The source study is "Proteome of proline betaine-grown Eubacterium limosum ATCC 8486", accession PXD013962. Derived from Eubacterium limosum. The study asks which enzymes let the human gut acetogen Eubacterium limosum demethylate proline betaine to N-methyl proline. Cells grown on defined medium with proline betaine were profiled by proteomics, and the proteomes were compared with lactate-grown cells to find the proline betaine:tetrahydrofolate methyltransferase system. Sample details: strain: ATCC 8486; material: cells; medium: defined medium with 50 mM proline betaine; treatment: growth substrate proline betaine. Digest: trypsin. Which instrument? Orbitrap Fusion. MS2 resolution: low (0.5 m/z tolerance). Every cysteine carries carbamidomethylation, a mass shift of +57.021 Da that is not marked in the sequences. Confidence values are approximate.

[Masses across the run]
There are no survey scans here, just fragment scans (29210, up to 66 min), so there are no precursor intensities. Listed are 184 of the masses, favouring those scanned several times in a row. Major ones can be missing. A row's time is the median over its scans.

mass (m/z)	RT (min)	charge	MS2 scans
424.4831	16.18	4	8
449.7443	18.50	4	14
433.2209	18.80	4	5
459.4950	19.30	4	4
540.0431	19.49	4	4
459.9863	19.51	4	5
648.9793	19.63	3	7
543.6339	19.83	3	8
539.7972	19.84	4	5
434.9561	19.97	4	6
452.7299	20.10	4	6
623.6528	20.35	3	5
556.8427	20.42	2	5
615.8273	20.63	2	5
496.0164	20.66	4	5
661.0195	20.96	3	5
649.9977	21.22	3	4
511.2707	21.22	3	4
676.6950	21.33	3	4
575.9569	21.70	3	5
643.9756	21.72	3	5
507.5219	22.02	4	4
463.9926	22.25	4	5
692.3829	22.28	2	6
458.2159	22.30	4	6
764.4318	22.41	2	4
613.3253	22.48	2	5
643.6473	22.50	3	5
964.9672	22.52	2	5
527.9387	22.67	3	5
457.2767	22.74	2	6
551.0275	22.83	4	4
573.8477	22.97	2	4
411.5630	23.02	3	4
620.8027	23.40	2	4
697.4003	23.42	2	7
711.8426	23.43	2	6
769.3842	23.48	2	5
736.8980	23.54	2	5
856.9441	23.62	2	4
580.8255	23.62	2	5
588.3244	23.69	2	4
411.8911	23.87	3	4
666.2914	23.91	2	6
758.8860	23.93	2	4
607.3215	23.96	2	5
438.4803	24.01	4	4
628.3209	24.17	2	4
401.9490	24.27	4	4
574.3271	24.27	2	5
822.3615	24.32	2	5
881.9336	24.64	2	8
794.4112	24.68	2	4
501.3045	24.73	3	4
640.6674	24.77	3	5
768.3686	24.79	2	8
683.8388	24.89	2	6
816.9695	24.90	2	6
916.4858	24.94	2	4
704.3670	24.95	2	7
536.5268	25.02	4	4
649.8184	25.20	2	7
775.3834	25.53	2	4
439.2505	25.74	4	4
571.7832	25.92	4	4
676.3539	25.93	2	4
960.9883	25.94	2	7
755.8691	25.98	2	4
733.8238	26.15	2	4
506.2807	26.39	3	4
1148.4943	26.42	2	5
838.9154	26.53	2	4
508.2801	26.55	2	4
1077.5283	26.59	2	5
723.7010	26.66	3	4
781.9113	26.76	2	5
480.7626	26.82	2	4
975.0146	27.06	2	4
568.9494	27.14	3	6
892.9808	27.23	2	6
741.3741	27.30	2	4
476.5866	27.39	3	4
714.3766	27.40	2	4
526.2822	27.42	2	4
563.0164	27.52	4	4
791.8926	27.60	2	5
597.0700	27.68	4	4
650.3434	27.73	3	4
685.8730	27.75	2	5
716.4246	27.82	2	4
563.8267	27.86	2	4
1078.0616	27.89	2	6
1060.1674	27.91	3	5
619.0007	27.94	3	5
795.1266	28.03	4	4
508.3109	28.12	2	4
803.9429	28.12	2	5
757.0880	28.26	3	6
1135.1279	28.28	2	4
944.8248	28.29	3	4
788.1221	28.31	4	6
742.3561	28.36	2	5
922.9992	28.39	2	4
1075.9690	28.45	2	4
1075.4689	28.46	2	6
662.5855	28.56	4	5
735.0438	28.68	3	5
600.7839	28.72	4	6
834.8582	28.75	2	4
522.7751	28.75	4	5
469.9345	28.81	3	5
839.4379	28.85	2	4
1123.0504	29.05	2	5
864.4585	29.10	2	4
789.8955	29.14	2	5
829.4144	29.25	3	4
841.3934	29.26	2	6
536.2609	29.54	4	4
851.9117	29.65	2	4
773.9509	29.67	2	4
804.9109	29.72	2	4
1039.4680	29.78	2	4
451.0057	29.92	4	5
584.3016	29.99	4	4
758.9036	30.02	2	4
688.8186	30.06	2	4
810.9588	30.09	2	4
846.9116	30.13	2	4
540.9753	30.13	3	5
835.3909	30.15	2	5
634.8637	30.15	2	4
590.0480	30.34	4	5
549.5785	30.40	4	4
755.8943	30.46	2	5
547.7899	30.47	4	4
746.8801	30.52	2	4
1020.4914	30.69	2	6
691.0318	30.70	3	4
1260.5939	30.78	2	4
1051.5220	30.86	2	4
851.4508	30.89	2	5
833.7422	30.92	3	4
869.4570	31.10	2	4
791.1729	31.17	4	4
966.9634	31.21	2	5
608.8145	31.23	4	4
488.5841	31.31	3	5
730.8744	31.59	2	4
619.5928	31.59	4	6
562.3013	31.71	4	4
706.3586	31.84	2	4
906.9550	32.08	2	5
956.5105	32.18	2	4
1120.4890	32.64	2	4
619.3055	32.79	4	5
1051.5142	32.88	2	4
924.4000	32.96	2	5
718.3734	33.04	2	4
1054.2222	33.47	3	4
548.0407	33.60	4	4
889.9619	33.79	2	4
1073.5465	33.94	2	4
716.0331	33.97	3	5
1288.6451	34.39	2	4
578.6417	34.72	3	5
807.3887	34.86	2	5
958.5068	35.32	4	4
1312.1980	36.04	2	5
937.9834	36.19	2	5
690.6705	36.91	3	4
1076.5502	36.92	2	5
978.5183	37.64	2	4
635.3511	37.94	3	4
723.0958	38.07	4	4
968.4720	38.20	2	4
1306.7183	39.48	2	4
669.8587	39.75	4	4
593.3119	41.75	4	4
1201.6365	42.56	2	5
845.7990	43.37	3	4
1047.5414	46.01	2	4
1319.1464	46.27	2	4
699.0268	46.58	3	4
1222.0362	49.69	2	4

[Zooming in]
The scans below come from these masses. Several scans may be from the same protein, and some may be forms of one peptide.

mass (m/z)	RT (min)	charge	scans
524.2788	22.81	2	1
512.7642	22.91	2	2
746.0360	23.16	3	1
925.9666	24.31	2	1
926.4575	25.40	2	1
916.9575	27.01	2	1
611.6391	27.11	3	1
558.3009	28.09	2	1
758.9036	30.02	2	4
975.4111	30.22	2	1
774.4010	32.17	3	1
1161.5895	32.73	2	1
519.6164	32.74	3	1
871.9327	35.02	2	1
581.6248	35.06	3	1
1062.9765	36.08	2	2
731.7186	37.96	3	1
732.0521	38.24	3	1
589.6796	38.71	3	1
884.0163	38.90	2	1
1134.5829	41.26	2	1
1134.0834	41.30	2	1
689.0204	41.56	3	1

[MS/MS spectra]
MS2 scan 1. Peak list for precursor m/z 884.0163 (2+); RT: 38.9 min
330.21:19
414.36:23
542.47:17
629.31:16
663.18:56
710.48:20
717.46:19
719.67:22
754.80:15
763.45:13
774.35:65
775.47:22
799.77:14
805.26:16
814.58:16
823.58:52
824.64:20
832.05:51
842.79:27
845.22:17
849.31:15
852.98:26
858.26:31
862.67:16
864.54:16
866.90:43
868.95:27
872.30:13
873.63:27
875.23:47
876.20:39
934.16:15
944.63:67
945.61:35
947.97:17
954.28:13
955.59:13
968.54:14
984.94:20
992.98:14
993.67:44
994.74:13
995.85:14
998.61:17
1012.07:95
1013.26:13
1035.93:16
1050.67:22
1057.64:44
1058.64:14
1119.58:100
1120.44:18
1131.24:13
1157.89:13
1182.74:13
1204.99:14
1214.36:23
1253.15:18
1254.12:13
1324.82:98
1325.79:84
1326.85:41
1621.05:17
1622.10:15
Interpreted peaks:
717.46,y7
774.35,y8 +G
944.63,y10 +GL
1057.64,y11 +L
1324.82,y14 +PAV
663.18,y14 2+
719.67,y15 2+ +I
330.21,b3 +SLE
710.48,b7
823.58,b8 +L
993.67,b10 +GL
1050.67,b11 +G
1621.05,b17
875.23,precursor-H2O 2+
775.47,y8 isotope
824.64,b8 isotope
945.61,y10 isotope
994.74,b10 isotope
1058.64,y11 isotope
1325.79,y14 isotope
1622.10,b17 isotope
Candidate: SLEIPAVLGLGDITAAVK
Match confidence: fairly confident, 90%
Source protein: Phosphoenolpyruvate-protein phosphotransferase (ptsP, A0AAC9QV29)

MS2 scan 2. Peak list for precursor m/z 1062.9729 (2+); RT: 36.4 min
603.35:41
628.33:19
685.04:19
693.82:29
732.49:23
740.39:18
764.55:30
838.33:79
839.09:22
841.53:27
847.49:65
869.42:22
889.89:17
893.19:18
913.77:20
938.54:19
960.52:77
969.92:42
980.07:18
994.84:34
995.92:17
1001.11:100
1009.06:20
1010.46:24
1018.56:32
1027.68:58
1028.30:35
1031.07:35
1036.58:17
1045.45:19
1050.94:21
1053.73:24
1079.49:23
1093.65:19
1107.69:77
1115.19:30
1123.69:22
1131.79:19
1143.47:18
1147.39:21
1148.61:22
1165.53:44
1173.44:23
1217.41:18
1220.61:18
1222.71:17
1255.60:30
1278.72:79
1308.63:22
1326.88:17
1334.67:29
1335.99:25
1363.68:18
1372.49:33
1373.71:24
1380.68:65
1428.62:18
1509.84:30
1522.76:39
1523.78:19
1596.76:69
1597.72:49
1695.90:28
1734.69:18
Interpreted peaks:
603.35,y5
732.49,y6 +E
847.49,y7 +D
960.52,y8 +I
1107.69,y9 +F
1220.61,y10 +L
1380.68,y11 +C
1509.84,y12 +E
1596.76,y13 +S
1695.90,y14 +V
969.92,y17 2+ +GGE
1018.56,b10
1165.53,b11 +F
1278.72,b12 +I
1522.76,b14 +DE
1734.69,b16 +PD
1363.68,y11-NH3
1523.78,b14 isotope
1597.72,y13 isotope
Candidate: DAGGEVSECLFIDEPDPFK
Match confidence: confident, 99%
Source protein: Xaa-Pro aminopeptidase (B2M23_14130, A0AAC9QV69)

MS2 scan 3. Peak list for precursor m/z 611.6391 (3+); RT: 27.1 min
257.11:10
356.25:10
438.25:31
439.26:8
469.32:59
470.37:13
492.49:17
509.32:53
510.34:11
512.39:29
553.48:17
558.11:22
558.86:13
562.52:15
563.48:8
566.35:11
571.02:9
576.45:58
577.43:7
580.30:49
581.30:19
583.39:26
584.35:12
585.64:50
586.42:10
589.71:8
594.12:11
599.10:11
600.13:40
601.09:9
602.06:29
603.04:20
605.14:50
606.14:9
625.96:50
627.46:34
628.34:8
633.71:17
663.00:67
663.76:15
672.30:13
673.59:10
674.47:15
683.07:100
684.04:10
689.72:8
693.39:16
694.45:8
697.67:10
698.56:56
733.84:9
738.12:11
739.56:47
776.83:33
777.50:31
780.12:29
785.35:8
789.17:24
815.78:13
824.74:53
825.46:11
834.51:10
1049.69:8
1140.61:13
Interpreted peaks:
438.25,y3 +YQK
509.32,y4 +A
580.30,y5 +A
693.39,y6 +L
625.96,y11 2+
683.07,y12 2+ +N
739.56,y13 2+ +I
789.17,y14 2+ +V
824.74,y15 2+ +A
257.11,b3 +GQA
356.25,b4 +V
583.39,b6 +IN
1140.61,b11
571.02,b11 2+
627.46,b12 2+ +L
663.00,b13 2+ +A
698.56,b14 2+ +A
566.35,b6-NH3
469.32,b5 or y8 2+
780.12,b15 2+ or y14-H2O 2+
439.26,y3 isotope
510.34,y4 isotope
581.30,y5 isotope
584.35,b6 isotope
694.45,y6 isotope
Candidate: GQAVINPTDDELAAYQK
Match confidence: confident, 99%
Source protein: Phosphoenolpyruvate-protein phosphotransferase (ptsP, A0AAC9QV29)

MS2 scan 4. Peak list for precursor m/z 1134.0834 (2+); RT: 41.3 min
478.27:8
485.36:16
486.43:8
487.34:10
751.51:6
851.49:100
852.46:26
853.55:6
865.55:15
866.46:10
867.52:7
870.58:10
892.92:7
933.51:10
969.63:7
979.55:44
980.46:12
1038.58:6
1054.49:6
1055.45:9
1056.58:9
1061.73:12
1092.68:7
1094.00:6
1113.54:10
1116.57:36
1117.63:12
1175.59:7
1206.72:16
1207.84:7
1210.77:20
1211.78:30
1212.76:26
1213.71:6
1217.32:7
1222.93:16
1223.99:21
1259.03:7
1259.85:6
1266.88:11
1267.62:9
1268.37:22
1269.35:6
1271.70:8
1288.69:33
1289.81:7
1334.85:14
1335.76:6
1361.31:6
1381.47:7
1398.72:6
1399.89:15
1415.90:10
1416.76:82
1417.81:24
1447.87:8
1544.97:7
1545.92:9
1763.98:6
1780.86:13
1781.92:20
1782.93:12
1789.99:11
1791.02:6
Interpreted peaks:
478.27,y4
851.49,y7 +PYL
979.55,y8 +Q
1092.68,y9 +L
1206.72,y10 +N
1334.85,y11 +Q
1447.87,y12 +L
933.51,b8
1061.73,b9 +Q
1175.59,b10 +N
1288.69,b11 +L
1416.76,b12 +Q
1789.99,b15 +PYL
1271.70,b11-NH3
1398.72,b12-H2O
852.46,y7 isotope
980.46,y8 isotope
1207.84,y10 isotope
1289.81,b11 isotope
1335.76,y11 isotope
1417.81,b12 isotope
1791.02,b15 isotope
Candidate: LLFADMELQNLQPYLTAMR
Match confidence: fairly confident, 90%
Source protein: Xaa-Pro aminopeptidase (B2M23_14130, A0AAC9QV69)

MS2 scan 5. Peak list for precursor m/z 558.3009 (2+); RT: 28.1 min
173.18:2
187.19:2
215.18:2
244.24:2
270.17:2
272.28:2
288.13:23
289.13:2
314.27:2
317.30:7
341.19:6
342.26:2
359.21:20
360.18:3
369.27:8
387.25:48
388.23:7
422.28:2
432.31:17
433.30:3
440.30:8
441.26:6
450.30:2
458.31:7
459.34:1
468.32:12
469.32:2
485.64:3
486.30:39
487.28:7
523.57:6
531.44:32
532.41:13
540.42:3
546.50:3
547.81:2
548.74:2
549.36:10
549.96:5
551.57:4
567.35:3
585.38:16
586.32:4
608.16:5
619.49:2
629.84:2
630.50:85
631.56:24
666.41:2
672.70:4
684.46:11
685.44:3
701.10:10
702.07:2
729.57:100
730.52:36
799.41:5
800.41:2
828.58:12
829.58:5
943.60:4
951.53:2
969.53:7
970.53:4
Interpreted peaks:
317.30,y3 +GLK
432.31,y4 +D
531.44,y5 +V
630.50,y6 +V
729.57,y7 +V
828.58,y8 +V
943.60,y9 +D
173.18,b2 +N(+0.98)G
288.13,b3 +D
387.25,b4 +V
486.30,b5 +V
585.38,b6 +V
684.46,b7 +V
799.41,b8 +D
969.53,b10 +GL
270.17,b3-H2O
369.27,b4-H2O
468.32,b5-H2O
567.35,b6-H2O
666.41,b7-H2O
951.53,b10-H2O
359.21,a4
458.31,a5
549.36,precursor-H2O 2+
388.23,b4 isotope
433.30,y4 isotope
487.28,b5 isotope
532.41,y5 isotope
586.32,b6 isotope
631.56,y6 isotope
685.44,b7 isotope
730.52,y7 isotope
800.41,b8 isotope
829.58,y8 isotope
970.53,b10 isotope
Candidate: N(+0.98)GDVVVVDGLK
Match confidence: confident, 98%
Source protein: Phosphoenolpyruvate-protein phosphotransferase (ptsP, A0AAC9QV29)

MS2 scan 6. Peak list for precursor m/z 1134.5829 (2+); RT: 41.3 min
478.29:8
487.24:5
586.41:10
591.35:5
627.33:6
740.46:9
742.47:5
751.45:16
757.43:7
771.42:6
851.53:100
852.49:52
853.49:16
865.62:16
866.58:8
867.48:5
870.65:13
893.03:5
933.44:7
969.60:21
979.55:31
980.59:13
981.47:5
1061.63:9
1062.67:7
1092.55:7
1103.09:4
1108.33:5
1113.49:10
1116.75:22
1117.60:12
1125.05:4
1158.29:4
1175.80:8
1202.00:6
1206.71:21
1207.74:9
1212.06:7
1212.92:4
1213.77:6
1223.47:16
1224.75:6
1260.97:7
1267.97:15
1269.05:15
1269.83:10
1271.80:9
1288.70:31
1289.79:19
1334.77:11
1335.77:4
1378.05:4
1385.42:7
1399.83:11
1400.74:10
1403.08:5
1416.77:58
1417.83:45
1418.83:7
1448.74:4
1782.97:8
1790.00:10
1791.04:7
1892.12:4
Interpreted peaks:
478.29,y4
591.35,y5 +L
851.53,y7 +PY
979.55,y8 +Q
1092.55,y9 +L
1206.71,y10 +N
1334.77,y11 +Q
933.44,b8
1061.63,b9 +Q
1288.70,b11 +NL
1416.77,b12 +Q
1790.00,b15 +PYL
1271.80,b11-NH3
1399.83,b12-NH3
1125.05,precursor-H2O 2+
852.49,y7 isotope
980.59,y8 isotope
1062.67,b9 isotope
1207.74,y10 isotope
1289.79,b11 isotope
1335.77,y11 isotope
1400.74,b12-NH3 isotope
1417.83,b12 isotope
1791.04,b15 isotope
Candidate: LLFADMELQNLQPYLTAMR as its M+1 isotope
Match confidence: fairly confident, 90%
Source protein: Xaa-Pro aminopeptidase (B2M23_14130, A0AAC9QV69)

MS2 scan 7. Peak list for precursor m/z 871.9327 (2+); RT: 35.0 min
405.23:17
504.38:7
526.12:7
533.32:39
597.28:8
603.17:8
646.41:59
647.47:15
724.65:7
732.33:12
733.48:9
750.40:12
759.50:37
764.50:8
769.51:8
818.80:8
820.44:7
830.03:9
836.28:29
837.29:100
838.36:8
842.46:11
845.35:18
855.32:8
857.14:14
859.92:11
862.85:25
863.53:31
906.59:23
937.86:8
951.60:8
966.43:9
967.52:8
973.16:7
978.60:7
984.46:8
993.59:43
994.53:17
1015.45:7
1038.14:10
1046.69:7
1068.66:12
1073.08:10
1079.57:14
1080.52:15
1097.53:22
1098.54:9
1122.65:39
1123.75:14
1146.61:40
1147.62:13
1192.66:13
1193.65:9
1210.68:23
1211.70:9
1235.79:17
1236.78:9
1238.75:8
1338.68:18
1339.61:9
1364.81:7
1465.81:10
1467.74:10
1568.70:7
Interpreted peaks:
405.23,y3 +ETR
533.32,y4 +Q
646.41,y5 +L
759.50,y6 +I
906.59,y7 +F
993.59,y8 +S
1122.65,y9 +E
1235.79,y10 +L
1364.81,y11 +E
1465.81,y12 +T
750.40,b6
837.29,b7 +S
984.46,b8 +F
1097.53,b9 +I
1210.68,b10 +L
1338.68,b11 +Q
1467.74,b12 +E
1568.70,b13 +T
724.65,y12-H2O 2+
732.33,b6-H2O
820.44,b7-NH3
966.43,b8-H2O
1079.57,b9-H2O
1080.52,b9-NH3
1192.66,b10-H2O
862.85,precursor-H2O 2+
647.47,y5 isotope
838.36,b7 isotope
994.53,y8 isotope
1098.54,b9 isotope
1123.75,y9 isotope
1211.70,b10 isotope
1236.78,y10 isotope
1339.61,b11 isotope
Candidate: YNTELESFILQETR
Match confidence: confident, 99%
Source protein: Xaa-Pro aminopeptidase (B2M23_14130, A0AAC9QV69)

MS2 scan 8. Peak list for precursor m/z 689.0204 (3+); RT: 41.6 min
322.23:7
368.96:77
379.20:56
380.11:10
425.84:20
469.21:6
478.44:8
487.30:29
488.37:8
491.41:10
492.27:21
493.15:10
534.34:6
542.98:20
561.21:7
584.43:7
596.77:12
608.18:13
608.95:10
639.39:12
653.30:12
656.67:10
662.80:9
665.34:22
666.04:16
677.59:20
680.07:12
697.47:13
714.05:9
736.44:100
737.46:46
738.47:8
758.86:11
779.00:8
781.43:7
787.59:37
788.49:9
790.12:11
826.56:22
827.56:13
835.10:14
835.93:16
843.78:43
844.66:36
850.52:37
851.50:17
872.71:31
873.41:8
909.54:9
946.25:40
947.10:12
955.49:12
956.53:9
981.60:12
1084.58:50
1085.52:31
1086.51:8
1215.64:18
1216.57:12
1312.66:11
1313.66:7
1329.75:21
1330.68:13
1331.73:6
Interpreted peaks:
322.23,y2 +FR
379.20,y3 +G
492.27,y4 +L
639.39,y5 +F
736.44,y6 +P
368.96,y6 2+
850.52,y7 +N
425.84,y7 2+
981.60,y8 +M
491.41,y8 2+
790.12,y13 2+
487.30,b4
584.43,b5 +P
697.47,b6 +L
826.56,b7 +E
955.49,b8 +E
478.44,b8 2+
1084.58,b9 +E
542.98,b9 2+
1215.64,b10 +M
608.18,b10 2+
1329.75,b11 +N
665.34,b11 2+
714.05,b12 2+ +P
787.59,b13 2+ +F
843.78,b14 2+ +L
872.71,b15 2+ +G
946.25,b16 2+ +F
1312.66,b11-NH3
835.10,b14-H2O 2+
380.11,y3 isotope
488.37,b4 isotope
737.46,y6 isotope
827.56,b7 isotope
851.50,y7 isotope
956.53,b8 isotope
1085.52,b9 isotope
1216.57,b10 isotope
1313.66,b11-NH3 isotope
1330.68,b11 isotope
Candidate: LPYLPLEEEMNPFLGFR
Match confidence: confident, 99%
Source protein: Phosphoenolpyruvate-protein phosphotransferase (ptsP, A0AAC9QV29)

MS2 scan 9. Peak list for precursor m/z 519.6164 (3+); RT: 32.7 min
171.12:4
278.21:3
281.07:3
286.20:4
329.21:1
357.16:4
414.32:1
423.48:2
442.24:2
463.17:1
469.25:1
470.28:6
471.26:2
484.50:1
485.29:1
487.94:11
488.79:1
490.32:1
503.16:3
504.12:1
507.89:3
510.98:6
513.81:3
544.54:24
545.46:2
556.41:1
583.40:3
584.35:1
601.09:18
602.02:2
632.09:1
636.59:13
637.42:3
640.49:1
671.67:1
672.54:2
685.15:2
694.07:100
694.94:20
Interpreted peaks:
278.21,y2 +MK
423.48,y7 2+
487.94,y8 2+ +E
544.54,y9 2+ +L
601.09,y10 2+ +I
636.59,y11 2+ +A
694.07,y12 2+ +D
171.12,b2 +GI
286.20,b3 +D
357.16,b4 +A
470.28,b5 +I
583.40,b6 +L
471.26,b5 isotope
584.35,b6 isotope
Candidate: GIDAILENLKPDMK
Match confidence: confident, 99%
Source protein: Xaa-Pro aminopeptidase (B2M23_14130, A0AAC9QV69)

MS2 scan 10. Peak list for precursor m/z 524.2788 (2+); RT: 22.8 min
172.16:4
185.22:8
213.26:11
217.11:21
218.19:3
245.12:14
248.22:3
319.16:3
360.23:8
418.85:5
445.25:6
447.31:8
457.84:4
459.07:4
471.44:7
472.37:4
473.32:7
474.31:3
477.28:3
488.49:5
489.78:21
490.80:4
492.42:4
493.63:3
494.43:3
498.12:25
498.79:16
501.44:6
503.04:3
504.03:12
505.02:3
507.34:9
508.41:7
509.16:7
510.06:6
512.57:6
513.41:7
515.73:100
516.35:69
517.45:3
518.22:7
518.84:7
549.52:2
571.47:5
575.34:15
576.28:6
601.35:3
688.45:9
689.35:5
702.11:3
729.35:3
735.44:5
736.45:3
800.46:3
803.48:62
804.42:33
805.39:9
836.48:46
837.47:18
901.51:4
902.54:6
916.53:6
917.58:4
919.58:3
Interpreted peaks:
248.22,y2 +TK
319.16,y3 +A
447.31,y4 +Q
575.34,y5 +Q
688.45,y6 +I
803.48,y7 +D
916.53,y8 +L
245.12,b2 +ML
360.23,b3 +D
473.32,b4 +I
601.35,b5 +Q
729.35,b6 +Q
800.46,b7 +A
901.51,b8 +T
217.11,a2
445.25,a4
515.73,precursor-H2O 2+
474.31,b4 isotope
576.28,y5 isotope
689.35,y6 isotope
804.42,y7 isotope
917.58,y8 isotope
Candidate: MLDIQQATK
Match confidence: confident, 99%
Source protein: Xaa-Pro aminopeptidase (B2M23_14130, A0AAC9QV69)

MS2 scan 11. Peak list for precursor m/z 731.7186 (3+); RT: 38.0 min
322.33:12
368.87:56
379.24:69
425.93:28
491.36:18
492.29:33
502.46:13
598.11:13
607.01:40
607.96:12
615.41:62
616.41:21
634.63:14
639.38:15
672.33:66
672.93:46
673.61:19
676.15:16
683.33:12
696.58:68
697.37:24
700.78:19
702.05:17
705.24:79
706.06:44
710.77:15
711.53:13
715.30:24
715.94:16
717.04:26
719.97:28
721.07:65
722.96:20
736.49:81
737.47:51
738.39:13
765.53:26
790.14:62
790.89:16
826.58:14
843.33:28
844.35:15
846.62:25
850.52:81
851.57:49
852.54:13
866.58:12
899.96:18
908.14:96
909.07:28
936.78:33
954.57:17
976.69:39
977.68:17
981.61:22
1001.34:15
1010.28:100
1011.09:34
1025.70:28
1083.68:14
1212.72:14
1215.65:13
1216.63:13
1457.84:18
Against scan 8, the neutral mass is about 128.09 Da heavier. Shared peaks include scan 8's y5, y6, y6 2+, y7, y7 2+, y8, y8 2+ and y13 2+. Shifted by that mass, divided by the ion's charge: scan 8's b4 to 615.41 (b5 here), b7 to 954.57 (b8 here), b8 to 1083.68 (b9 here), b9 to 1212.72 (b10 here), b9 2+ to 607.01 (b10 2+ here).
Interpreted peaks:
379.24,y3 +GFR
492.29,y4 +L
639.38,y5 +F
736.49,y6 +P
368.87,y6 2+
850.52,y7 +N
425.93,y7 2+
981.61,y8 +M
491.36,y8 2+
790.14,y13 2+
846.62,y14 2+ +L
976.69,y16 2+ +PY
502.46,b4
615.41,b5 +L
954.57,b8 +PLE
1083.68,b9 +E
1212.72,b10 +E
607.01,b10 2+
672.33,b11 2+ +M
1457.84,b12 +N
908.14,b15 2+ +PFL
936.78,b16 2+ +G
1010.28,b17 2+ +F
322.33,y2 or b3-NH3
616.41,b5 isotope
Candidate: KLPYLPLEEEMNPFLGFR
Match confidence: confident, 99%
Source protein: Phosphoenolpyruvate-protein phosphotransferase (ptsP, A0AAC9QV29)

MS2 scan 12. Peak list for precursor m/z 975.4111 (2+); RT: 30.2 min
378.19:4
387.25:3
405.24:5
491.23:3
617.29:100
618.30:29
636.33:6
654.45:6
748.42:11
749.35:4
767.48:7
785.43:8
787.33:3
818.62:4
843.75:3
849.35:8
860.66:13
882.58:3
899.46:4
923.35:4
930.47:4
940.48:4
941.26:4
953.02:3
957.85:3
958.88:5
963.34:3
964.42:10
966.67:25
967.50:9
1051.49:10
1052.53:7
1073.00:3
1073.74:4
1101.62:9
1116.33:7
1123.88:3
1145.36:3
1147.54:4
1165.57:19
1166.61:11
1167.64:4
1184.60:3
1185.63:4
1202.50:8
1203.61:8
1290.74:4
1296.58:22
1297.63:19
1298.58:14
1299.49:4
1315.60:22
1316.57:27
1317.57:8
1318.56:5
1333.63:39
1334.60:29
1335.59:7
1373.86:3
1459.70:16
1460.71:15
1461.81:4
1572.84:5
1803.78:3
Interpreted peaks:
405.24,y3 +EEK
617.29,y5 +PD
748.42,y6 +M
849.35,y7 +T
964.42,y8 +D
1051.49,y9 +S
1165.57,y10 +N
1296.58,y11 +M
1459.70,y12 +Y
1572.84,y13 +L
860.66,y14 2+ +F
378.19,b3 +TEF
491.23,b4 +L
654.45,b5 +Y
785.43,b6 +M
899.46,b7 +N
1101.62,b9 +SD
1202.50,b10 +T
1333.63,b11 +M
1803.78,b15
387.25,y3-H2O
1147.54,y10-H2O
636.33,b5-H2O
767.48,b6-H2O
882.58,b7-NH3
1184.60,b10-H2O
1185.63,b10-NH3
1315.60,b11-H2O
1316.57,b11-NH3
966.67,precursor-H2O 2+
618.30,y5 isotope
749.35,y6 isotope
1052.53,y9 isotope
1166.61,y10 isotope
1203.61,b10 isotope
1297.63,y11 isotope
1317.57,b11-NH3 isotope
1334.60,b11 isotope
1460.71,y12 isotope
Candidate: TEFLYMNSDTMPDEEK
Match confidence: confident, 99%
Source protein: Phosphoenolpyruvate-protein phosphotransferase (ptsP, A0AAC9QV29)

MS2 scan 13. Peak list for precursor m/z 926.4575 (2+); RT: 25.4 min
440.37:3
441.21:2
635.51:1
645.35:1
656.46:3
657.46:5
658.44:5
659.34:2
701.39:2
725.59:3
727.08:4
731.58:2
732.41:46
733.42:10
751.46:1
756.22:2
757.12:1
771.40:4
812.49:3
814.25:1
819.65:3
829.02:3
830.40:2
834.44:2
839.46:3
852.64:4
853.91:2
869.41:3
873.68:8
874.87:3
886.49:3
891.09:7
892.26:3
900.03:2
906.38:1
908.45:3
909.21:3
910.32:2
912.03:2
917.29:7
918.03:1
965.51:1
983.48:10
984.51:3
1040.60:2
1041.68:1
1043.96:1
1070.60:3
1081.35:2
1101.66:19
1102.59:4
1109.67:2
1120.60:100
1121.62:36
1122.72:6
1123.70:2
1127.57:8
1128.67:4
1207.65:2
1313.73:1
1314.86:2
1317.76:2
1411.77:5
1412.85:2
Interpreted peaks:
440.37,y4
656.46,y6 +TD
771.40,y7 +D
886.49,y8 +N(+0.98)
983.48,y9 +P
1070.60,y10 +S
1127.57,y11 +G
1411.77,y14 +GNI
812.49,y16 2+ +LV
725.59,b7
852.64,b9-NH3
984.51,y9 isotope
1128.67,y11 isotope
Candidate: VELVGNIGSPN(+0.98)DTDGVHK
Match confidence: fairly confident, 90%
Source protein: Phosphoenolpyruvate-protein phosphotransferase (ptsP, A0AAC9QV29)

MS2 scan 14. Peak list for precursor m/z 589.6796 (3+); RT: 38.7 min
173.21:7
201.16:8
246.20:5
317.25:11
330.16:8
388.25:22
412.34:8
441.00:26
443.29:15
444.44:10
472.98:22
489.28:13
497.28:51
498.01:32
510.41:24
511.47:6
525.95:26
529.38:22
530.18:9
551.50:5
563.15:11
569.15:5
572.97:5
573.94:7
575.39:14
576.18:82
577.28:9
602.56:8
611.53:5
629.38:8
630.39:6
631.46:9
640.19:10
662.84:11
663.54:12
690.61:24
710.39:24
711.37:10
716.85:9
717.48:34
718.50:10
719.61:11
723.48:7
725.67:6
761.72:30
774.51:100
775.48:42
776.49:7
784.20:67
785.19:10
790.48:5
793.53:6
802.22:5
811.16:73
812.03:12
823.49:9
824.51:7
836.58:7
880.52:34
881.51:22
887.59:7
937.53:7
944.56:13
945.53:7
The same neutral mass as scan 1, in a different charge state and at about the same time. The peaks in common include that scan's b3, b7, b8, y7, y8, y10, y14 2+ and y15 2+.
Interpreted peaks:
246.20,y2 +VK
317.25,y3 +A
388.25,y4 +A
489.28,y5 +T
717.48,y7 +DI
774.51,y8 +G
887.59,y9 +L
944.56,y10 +G
472.98,y10 2+
529.38,y11 2+ +L
662.84,y14 2+ +PAV
719.61,y15 2+ +I
784.20,y16 2+ +E
201.16,b2 +SL
330.16,b3 +E
443.29,b4 +I
710.39,b7 +PAV
823.49,b8 +L
880.52,b9 +G
441.00,b9 2+
497.28,b10 2+ +L
525.95,b11 2+ +G
640.19,b13 2+ +DI
690.61,b14 2+ +T
761.72,b16 2+ +AA
811.16,b17 2+ +V
173.21,a2
711.37,b7 isotope
718.50,y7 isotope
775.48,y8 isotope
881.51,b9 isotope
945.53,y10 isotope
Candidate: SLEIPAVLGLGDITAAVK
Match confidence: confident, 99%
Source protein: Phosphoenolpyruvate-protein phosphotransferase (ptsP, A0AAC9QV29)

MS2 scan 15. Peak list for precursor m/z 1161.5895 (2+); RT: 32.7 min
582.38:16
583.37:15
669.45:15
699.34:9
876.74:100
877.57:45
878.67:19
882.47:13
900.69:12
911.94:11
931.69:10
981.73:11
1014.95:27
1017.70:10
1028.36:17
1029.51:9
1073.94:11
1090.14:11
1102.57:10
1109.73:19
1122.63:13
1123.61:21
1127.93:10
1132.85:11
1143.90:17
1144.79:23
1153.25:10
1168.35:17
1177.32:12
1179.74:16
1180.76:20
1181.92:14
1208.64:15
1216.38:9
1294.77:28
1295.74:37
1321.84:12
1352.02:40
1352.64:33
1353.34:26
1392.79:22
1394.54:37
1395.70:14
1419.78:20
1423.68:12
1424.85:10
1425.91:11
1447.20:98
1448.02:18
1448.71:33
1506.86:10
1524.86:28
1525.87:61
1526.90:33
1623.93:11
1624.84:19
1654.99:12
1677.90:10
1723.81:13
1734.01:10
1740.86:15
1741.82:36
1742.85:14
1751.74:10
Interpreted peaks:
582.38,y5
669.45,y6 +S
1122.63,y10
1179.74,y11 +G
1294.77,y12 +N(+0.98)
1423.68,y13 +E
1524.86,y14 +T
1623.93,y15 +V
699.34,b6
1028.36,b9 +VTE
1740.86,b16
1506.86,y14-H2O
1723.81,b16-NH3
1029.51,b9 isotope
1424.85,y13 isotope
Candidate: IEDDILVTEN(+0.98)GPENLSPQIPK
Match confidence: leaning, 75%
Could also be: IEDDILVTENGPEN(+0.98)LSPQIPK [doubtful, 15%]
The site of the modification is ambiguous.
Source protein: Xaa-Pro aminopeptidase (B2M23_14130, A0AAC9QV69)

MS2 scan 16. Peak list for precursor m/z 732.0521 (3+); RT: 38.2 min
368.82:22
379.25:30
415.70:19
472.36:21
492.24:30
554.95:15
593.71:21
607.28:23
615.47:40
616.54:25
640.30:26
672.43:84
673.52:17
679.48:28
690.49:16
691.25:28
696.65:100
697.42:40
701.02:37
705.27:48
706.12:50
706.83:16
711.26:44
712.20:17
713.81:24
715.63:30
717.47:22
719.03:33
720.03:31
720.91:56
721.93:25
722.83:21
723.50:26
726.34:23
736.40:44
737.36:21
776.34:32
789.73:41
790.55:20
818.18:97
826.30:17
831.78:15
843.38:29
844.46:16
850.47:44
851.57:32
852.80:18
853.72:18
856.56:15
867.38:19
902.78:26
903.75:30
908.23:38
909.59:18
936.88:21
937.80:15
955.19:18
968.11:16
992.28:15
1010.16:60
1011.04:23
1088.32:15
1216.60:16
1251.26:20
Interpreted peaks:
379.25,y3 +GFR
492.24,y4 +L
736.40,y6 +PF
368.82,y6 2+
850.47,y7 +N
789.73,y13 2+
615.47,b5
672.43,b11 2+
908.23,b15 2+
1010.16,b17 2+ +GF
737.36,y6 isotope
Candidate: KLPYLPLEEEMNPFLGFR as its M+1 isotope
Match confidence: confident, 99%
Source protein: Phosphoenolpyruvate-protein phosphotransferase (ptsP, A0AAC9QV29)

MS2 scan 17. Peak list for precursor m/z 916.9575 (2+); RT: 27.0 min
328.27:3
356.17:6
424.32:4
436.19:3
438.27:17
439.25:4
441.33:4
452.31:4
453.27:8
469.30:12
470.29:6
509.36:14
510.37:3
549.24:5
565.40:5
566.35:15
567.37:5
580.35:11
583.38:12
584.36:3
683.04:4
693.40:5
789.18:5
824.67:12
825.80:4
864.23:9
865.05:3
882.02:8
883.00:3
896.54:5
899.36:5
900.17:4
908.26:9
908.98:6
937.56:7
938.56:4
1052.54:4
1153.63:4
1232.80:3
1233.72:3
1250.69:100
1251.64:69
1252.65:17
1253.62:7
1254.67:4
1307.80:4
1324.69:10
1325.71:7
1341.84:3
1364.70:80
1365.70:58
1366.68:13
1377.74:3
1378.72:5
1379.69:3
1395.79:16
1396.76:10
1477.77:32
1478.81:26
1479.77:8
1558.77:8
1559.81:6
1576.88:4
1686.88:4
The same neutral mass as scan 3, at another charge and at about the same time. Shared peaks include scan 3's b6, y3, y4, y5, y6, y12 2+, y14 2+ and y15 2+.
Interpreted peaks:
438.27,y3 +YQK
509.36,y4 +A
580.35,y5 +A
693.40,y6 +L
937.56,y8 +DE
1052.54,y9 +D
1153.63,y10 +T
1250.69,y11 +P
1364.70,y12 +N
683.04,y12 2+
1477.77,y13 +I
1576.88,y14 +V
789.18,y14 2+
824.67,y15 2+ +A
356.17,b4
469.30,b5 +I
583.38,b6 +N
896.54,b9 +PTD
1253.62,b12 +DEL
1324.69,b13 +A
1395.79,b14 +A
1686.88,b16 +YQ
452.31,b5-NH3
565.40,b6-H2O
566.35,b6-NH3
1307.80,b13-NH3
1377.74,b14-H2O
1378.72,b14-NH3
328.27,a4
441.33,a5
908.26,precursor-H2O 2+
439.25,y3 isotope
510.37,y4 isotope
567.37,b6-NH3 isotope
584.36,b6 isotope
938.56,y8 isotope
1251.64,y11 isotope
1254.67,b12 isotope
1325.71,b13 isotope
1365.70,y12 isotope
1379.69,b14-NH3 isotope
1396.76,b14 isotope
1478.81,y13 isotope
Candidate: GQAVINPTDDELAAYQK
Match confidence: confident, 99%
Source protein: Phosphoenolpyruvate-protein phosphotransferase (ptsP, A0AAC9QV29)

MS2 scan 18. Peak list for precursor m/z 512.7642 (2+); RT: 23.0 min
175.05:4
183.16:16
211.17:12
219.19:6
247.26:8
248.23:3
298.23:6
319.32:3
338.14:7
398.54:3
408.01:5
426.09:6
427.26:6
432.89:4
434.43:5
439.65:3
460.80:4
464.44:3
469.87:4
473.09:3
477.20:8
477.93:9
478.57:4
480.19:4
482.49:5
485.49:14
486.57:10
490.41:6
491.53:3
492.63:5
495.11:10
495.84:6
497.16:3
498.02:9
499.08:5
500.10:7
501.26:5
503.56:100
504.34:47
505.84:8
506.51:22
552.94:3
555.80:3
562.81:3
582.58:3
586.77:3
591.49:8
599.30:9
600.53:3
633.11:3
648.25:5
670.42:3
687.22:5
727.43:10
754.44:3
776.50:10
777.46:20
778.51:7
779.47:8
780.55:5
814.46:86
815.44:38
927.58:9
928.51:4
Interpreted peaks:
485.49,y3 +FYR
599.30,y4 +N
727.43,y5 +Q
814.46,y6 +S
927.58,y7 +L
211.17,b2 +PL
298.23,b3 +S
670.42,b6-NH3
183.16,a2
503.56,precursor-H2O 2+
815.44,y6 isotope
928.51,y7 isotope
Candidate: PLSQNFYR
Match confidence: confident, 99%
Source protein: Xaa-Pro aminopeptidase (B2M23_14130, A0AAC9QV69)

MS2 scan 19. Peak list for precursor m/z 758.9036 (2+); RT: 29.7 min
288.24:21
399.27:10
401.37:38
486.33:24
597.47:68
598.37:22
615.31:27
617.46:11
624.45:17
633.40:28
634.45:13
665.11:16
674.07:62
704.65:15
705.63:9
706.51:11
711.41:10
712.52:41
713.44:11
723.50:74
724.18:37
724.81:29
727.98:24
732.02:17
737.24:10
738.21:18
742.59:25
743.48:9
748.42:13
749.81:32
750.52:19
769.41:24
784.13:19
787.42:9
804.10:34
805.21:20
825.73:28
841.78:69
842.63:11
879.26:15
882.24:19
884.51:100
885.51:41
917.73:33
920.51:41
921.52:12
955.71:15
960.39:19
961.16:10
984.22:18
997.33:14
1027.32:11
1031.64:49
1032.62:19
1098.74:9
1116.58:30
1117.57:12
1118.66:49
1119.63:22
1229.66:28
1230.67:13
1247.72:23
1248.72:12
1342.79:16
Interpreted peaks:
288.24,y2 +IR
401.37,y3 +I
597.47,y5 +PV
712.52,y6 +D
769.41,y7 +G
884.51,y8 +N(+0.98)
1031.64,y9 +F
1118.66,y10 +S
1247.72,y11 +E
624.45,y11 2+
674.07,y12 2+ +V
723.50,y13 2+ +V
399.27,b4
486.33,b5 +S
633.40,b6 +F
748.42,b7 +N(+0.98)
920.51,b9 +GD
1116.58,b11 +PV
1229.66,b12 +I
1342.79,b13 +I
615.31,b6-H2O
787.42,b8-H2O
749.81,precursor-H2O 2+
598.37,y5 isotope
634.45,b6 isotope
713.44,y6 isotope
885.51,y8 isotope
921.52,b9 isotope
1032.62,y9 isotope
1117.57,b11 isotope
1119.63,y10 isotope
1248.72,y11 isotope
Candidate: AVVESFN(+0.98)GDPVIIR
Match confidence: confident, 99%
Source protein: Phosphoenolpyruvate-protein phosphotransferase (ptsP, A0AAC9QV29)

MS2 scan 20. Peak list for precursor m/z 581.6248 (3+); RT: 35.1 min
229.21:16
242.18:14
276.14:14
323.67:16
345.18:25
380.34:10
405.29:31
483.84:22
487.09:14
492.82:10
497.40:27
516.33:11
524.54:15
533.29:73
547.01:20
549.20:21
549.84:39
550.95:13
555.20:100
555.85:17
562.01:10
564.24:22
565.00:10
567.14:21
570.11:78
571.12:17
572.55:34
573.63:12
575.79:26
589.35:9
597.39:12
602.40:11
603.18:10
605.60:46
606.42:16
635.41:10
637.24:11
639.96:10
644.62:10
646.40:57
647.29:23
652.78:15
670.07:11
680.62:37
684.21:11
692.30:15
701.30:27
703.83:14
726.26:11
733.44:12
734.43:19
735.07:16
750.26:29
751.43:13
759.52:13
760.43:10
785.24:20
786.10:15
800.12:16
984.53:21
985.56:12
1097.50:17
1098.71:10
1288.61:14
The same neutral mass as scan 7, in a different charge state and at about the same time. Shared peaks include that scan's b8, b9, y3, y4, y5 and y6.
Interpreted peaks:
276.14,y2 +TR
405.29,y3 +E
533.29,y4 +Q
646.40,y5 +L
323.67,y5 2+
759.52,y6 +I
380.34,y6 2+
497.40,y8 2+ +SF
562.01,y9 2+ +E
984.53,b8
492.82,b8 2+
1097.50,b9 +I
549.20,b9 2+
605.60,b10 2+ +L
670.07,b11 2+ +Q
734.43,b12 2+ +E
785.24,b13 2+ +T
516.33,y4-NH3
483.84,b8-H2O 2+
733.44,y12 2+ or b6-NH3
575.79,precursor-H2O 3+
647.29,y5 isotope
985.56,b8 isotope
Candidate: YNTELESFILQETR
Match confidence: confident, 99%
Source protein: Xaa-Pro aminopeptidase (B2M23_14130, A0AAC9QV69)

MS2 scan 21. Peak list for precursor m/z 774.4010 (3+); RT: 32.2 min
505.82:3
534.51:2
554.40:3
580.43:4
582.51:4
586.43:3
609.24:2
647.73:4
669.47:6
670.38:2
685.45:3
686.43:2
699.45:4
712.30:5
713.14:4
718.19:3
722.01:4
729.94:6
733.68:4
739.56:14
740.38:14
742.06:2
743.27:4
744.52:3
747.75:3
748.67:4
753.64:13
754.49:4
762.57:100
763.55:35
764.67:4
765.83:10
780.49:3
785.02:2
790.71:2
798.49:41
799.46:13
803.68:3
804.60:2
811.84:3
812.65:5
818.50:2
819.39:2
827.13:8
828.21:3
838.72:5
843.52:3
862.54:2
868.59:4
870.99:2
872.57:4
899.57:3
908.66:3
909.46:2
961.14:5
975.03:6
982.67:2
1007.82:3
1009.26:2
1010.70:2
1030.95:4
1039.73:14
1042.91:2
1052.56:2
Interpreted peaks:
582.51,y5
669.47,y6 +S
762.57,y14 2+
586.43,b5
699.45,b6 +L
798.49,b7 +V
899.57,b8 +T
1039.73,b19 2+
753.64,y14-H2O 2+
670.38,y6 isotope
799.46,b7 isotope
Candidate: IEDDILVTENGPENLSPQIPK
Match confidence: fairly confident, 90%
Source protein: Xaa-Pro aminopeptidase (B2M23_14130, A0AAC9QV69)

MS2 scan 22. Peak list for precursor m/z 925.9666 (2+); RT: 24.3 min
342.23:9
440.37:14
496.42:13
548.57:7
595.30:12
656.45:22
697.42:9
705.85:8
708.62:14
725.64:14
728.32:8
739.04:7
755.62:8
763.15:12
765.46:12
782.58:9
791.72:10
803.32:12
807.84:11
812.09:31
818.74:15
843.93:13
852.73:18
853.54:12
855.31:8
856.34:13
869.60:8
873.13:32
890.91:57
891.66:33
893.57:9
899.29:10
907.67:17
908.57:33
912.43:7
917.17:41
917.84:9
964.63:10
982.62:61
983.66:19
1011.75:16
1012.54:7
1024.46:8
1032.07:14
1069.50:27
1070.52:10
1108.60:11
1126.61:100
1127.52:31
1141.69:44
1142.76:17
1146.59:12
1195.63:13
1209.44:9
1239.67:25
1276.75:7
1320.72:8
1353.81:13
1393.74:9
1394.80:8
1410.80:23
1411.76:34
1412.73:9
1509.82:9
Compared with scan 13, the neutral mass is about 0.98 Da lighter. Shared peaks include that scan's b7, y4, y6 and y16 2+.
Interpreted peaks:
440.37,y4
656.45,y6 +TD
982.62,y9 +PND
1069.50,y10 +S
1126.61,y11 +G
1239.67,y12 +I
1353.81,y13 +N
1410.80,y14 +G
705.85,y14 2+
1509.82,y15 +V
755.62,y15 2+
812.09,y16 2+ +L
342.23,b3 +VEL
725.64,b7
782.58,b8 +G
869.60,b9 +S
1195.63,b12 +PND
1411.76,b14 +TD
1108.60,y11-H2O
708.62,b7-NH3
765.46,b8-NH3
1393.74,b14-H2O or y14-NH3
917.17,precursor-H2O 2+
983.66,y9 isotope
1070.52,y10 isotope
1127.52,y11 isotope
1412.73,b14 isotope
Candidate: VELVGNIGSPNDTDGVHK
Match confidence: confident, 99%
Source protein: Phosphoenolpyruvate-protein phosphotransferase (ptsP, A0AAC9QV29)

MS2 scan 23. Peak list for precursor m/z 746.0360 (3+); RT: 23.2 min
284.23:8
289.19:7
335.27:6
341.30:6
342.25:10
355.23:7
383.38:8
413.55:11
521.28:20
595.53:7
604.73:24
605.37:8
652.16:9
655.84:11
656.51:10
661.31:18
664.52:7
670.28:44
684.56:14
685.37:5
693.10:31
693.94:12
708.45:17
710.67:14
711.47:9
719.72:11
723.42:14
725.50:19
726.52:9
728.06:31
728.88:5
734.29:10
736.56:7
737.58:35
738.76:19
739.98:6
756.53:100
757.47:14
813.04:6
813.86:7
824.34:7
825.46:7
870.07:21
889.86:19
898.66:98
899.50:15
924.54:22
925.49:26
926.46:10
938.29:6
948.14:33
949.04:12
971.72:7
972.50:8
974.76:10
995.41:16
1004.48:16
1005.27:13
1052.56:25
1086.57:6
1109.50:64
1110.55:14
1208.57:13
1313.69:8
Compared with scan 22, the neutral mass is about 385.17 Da heavier. Recurring here: that scan's b3 and b7. Shifted by that mass, divided by the ion's charge: scan 22's y4 to 825.46 (y8 here), y14 2+ to 898.66 (y18 2+ here), y15 2+ to 948.14 (y19 2+ here), y16 2+ to 1004.48 (y20 2+ here).
Interpreted peaks:
289.19,y3 +GGR
335.27,y6 2+ +HKN(+0.98)
825.46,y8 +GV
521.28,y10 2+ +TD
684.56,y13 2+ +PND
728.06,y14 2+ +S
756.53,y15 2+ +G
813.04,y16 2+ +I
870.07,y17 2+ +N
898.66,y18 2+ +G
948.14,y19 2+ +V
1004.48,y20 2+ +L
670.28,y20 3+
342.25,b3 +VEL
725.50,b7
974.76,b19 2+
708.45,b7-NH3
726.52,b7 isotope
Candidate: VELVGNIGSPNDTDGVHKN(+0.98)GGR
Match confidence: fairly confident, 95%
Source protein: Phosphoenolpyruvate-protein phosphotransferase (ptsP, A0AAC9QV29)

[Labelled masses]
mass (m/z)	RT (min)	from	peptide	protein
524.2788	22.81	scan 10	MLDIQQATK	Xaa-Pro aminopeptidase (A0AAC9QV69)
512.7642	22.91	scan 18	PLSQNFYR	Xaa-Pro aminopeptidase (A0AAC9QV69)
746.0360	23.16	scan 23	VELVGNIGSPNDTDGVHKN(+0.98)GGR	ptsP
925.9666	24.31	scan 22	VELVGNIGSPNDTDGVHK	ptsP
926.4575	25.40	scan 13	VELVGNIGSPN(+0.98)DTDGVHK	ptsP
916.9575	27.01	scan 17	GQAVINPTDDELAAYQK	ptsP
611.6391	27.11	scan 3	GQAVINPTDDELAAYQK	ptsP
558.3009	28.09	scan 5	N(+0.98)GDVVVVDGLK	ptsP
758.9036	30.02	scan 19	AVVESFN(+0.98)GDPVIIR	ptsP
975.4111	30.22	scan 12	TEFLYMNSDTMPDEEK	ptsP
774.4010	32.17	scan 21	IEDDILVTENGPENLSPQIPK	Xaa-Pro aminopeptidase (A0AAC9QV69)
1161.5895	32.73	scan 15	IEDDILVTEN(+0.98)GPENLSPQIPK (site uncertain)	Xaa-Pro aminopeptidase (A0AAC9QV69)
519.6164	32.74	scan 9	GIDAILENLKPDMK	Xaa-Pro aminopeptidase (A0AAC9QV69)
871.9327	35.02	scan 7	YNTELESFILQETR	Xaa-Pro aminopeptidase (A0AAC9QV69)
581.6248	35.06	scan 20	YNTELESFILQETR	Xaa-Pro aminopeptidase (A0AAC9QV69)
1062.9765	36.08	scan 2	DAGGEVSECLFIDEPDPFK	Xaa-Pro aminopeptidase (A0AAC9QV69)
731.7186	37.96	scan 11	KLPYLPLEEEMNPFLGFR	ptsP
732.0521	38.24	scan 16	KLPYLPLEEEMNPFLGFR as its M+1 isotope	ptsP
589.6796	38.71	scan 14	SLEIPAVLGLGDITAAVK	ptsP
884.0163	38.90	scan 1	SLEIPAVLGLGDITAAVK	ptsP
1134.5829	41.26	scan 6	LLFADMELQNLQPYLTAMR as its M+1 isotope	Xaa-Pro aminopeptidase (A0AAC9QV69)
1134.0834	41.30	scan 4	LLFADMELQNLQPYLTAMR	Xaa-Pro aminopeptidase (A0AAC9QV69)
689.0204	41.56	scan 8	LPYLPLEEEMNPFLGFR	ptsP

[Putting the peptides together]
- Scans 1, 3, 5, 8, 11, 12, 13, 14, 16, 17, 19, 22 and 23: 9 peptides of Phosphoenolpyruvate-protein phosphotransferase (ptsP, A0AAC9QV29). These scans cover residues 195-240, 268-289, 296-311, 318-331 and 340-357 of its 577 residues.
- Scans 2, 4, 6, 7, 9, 10, 15, 18, 20 and 21: 7 peptides of Xaa-Pro aminopeptidase (B2M23_14130, A0AAC9QV69). These scans cover residues 2-9, 67-85, 109-122, 147-165, 186-199, 302-310 and 379-399 of its 410 residues.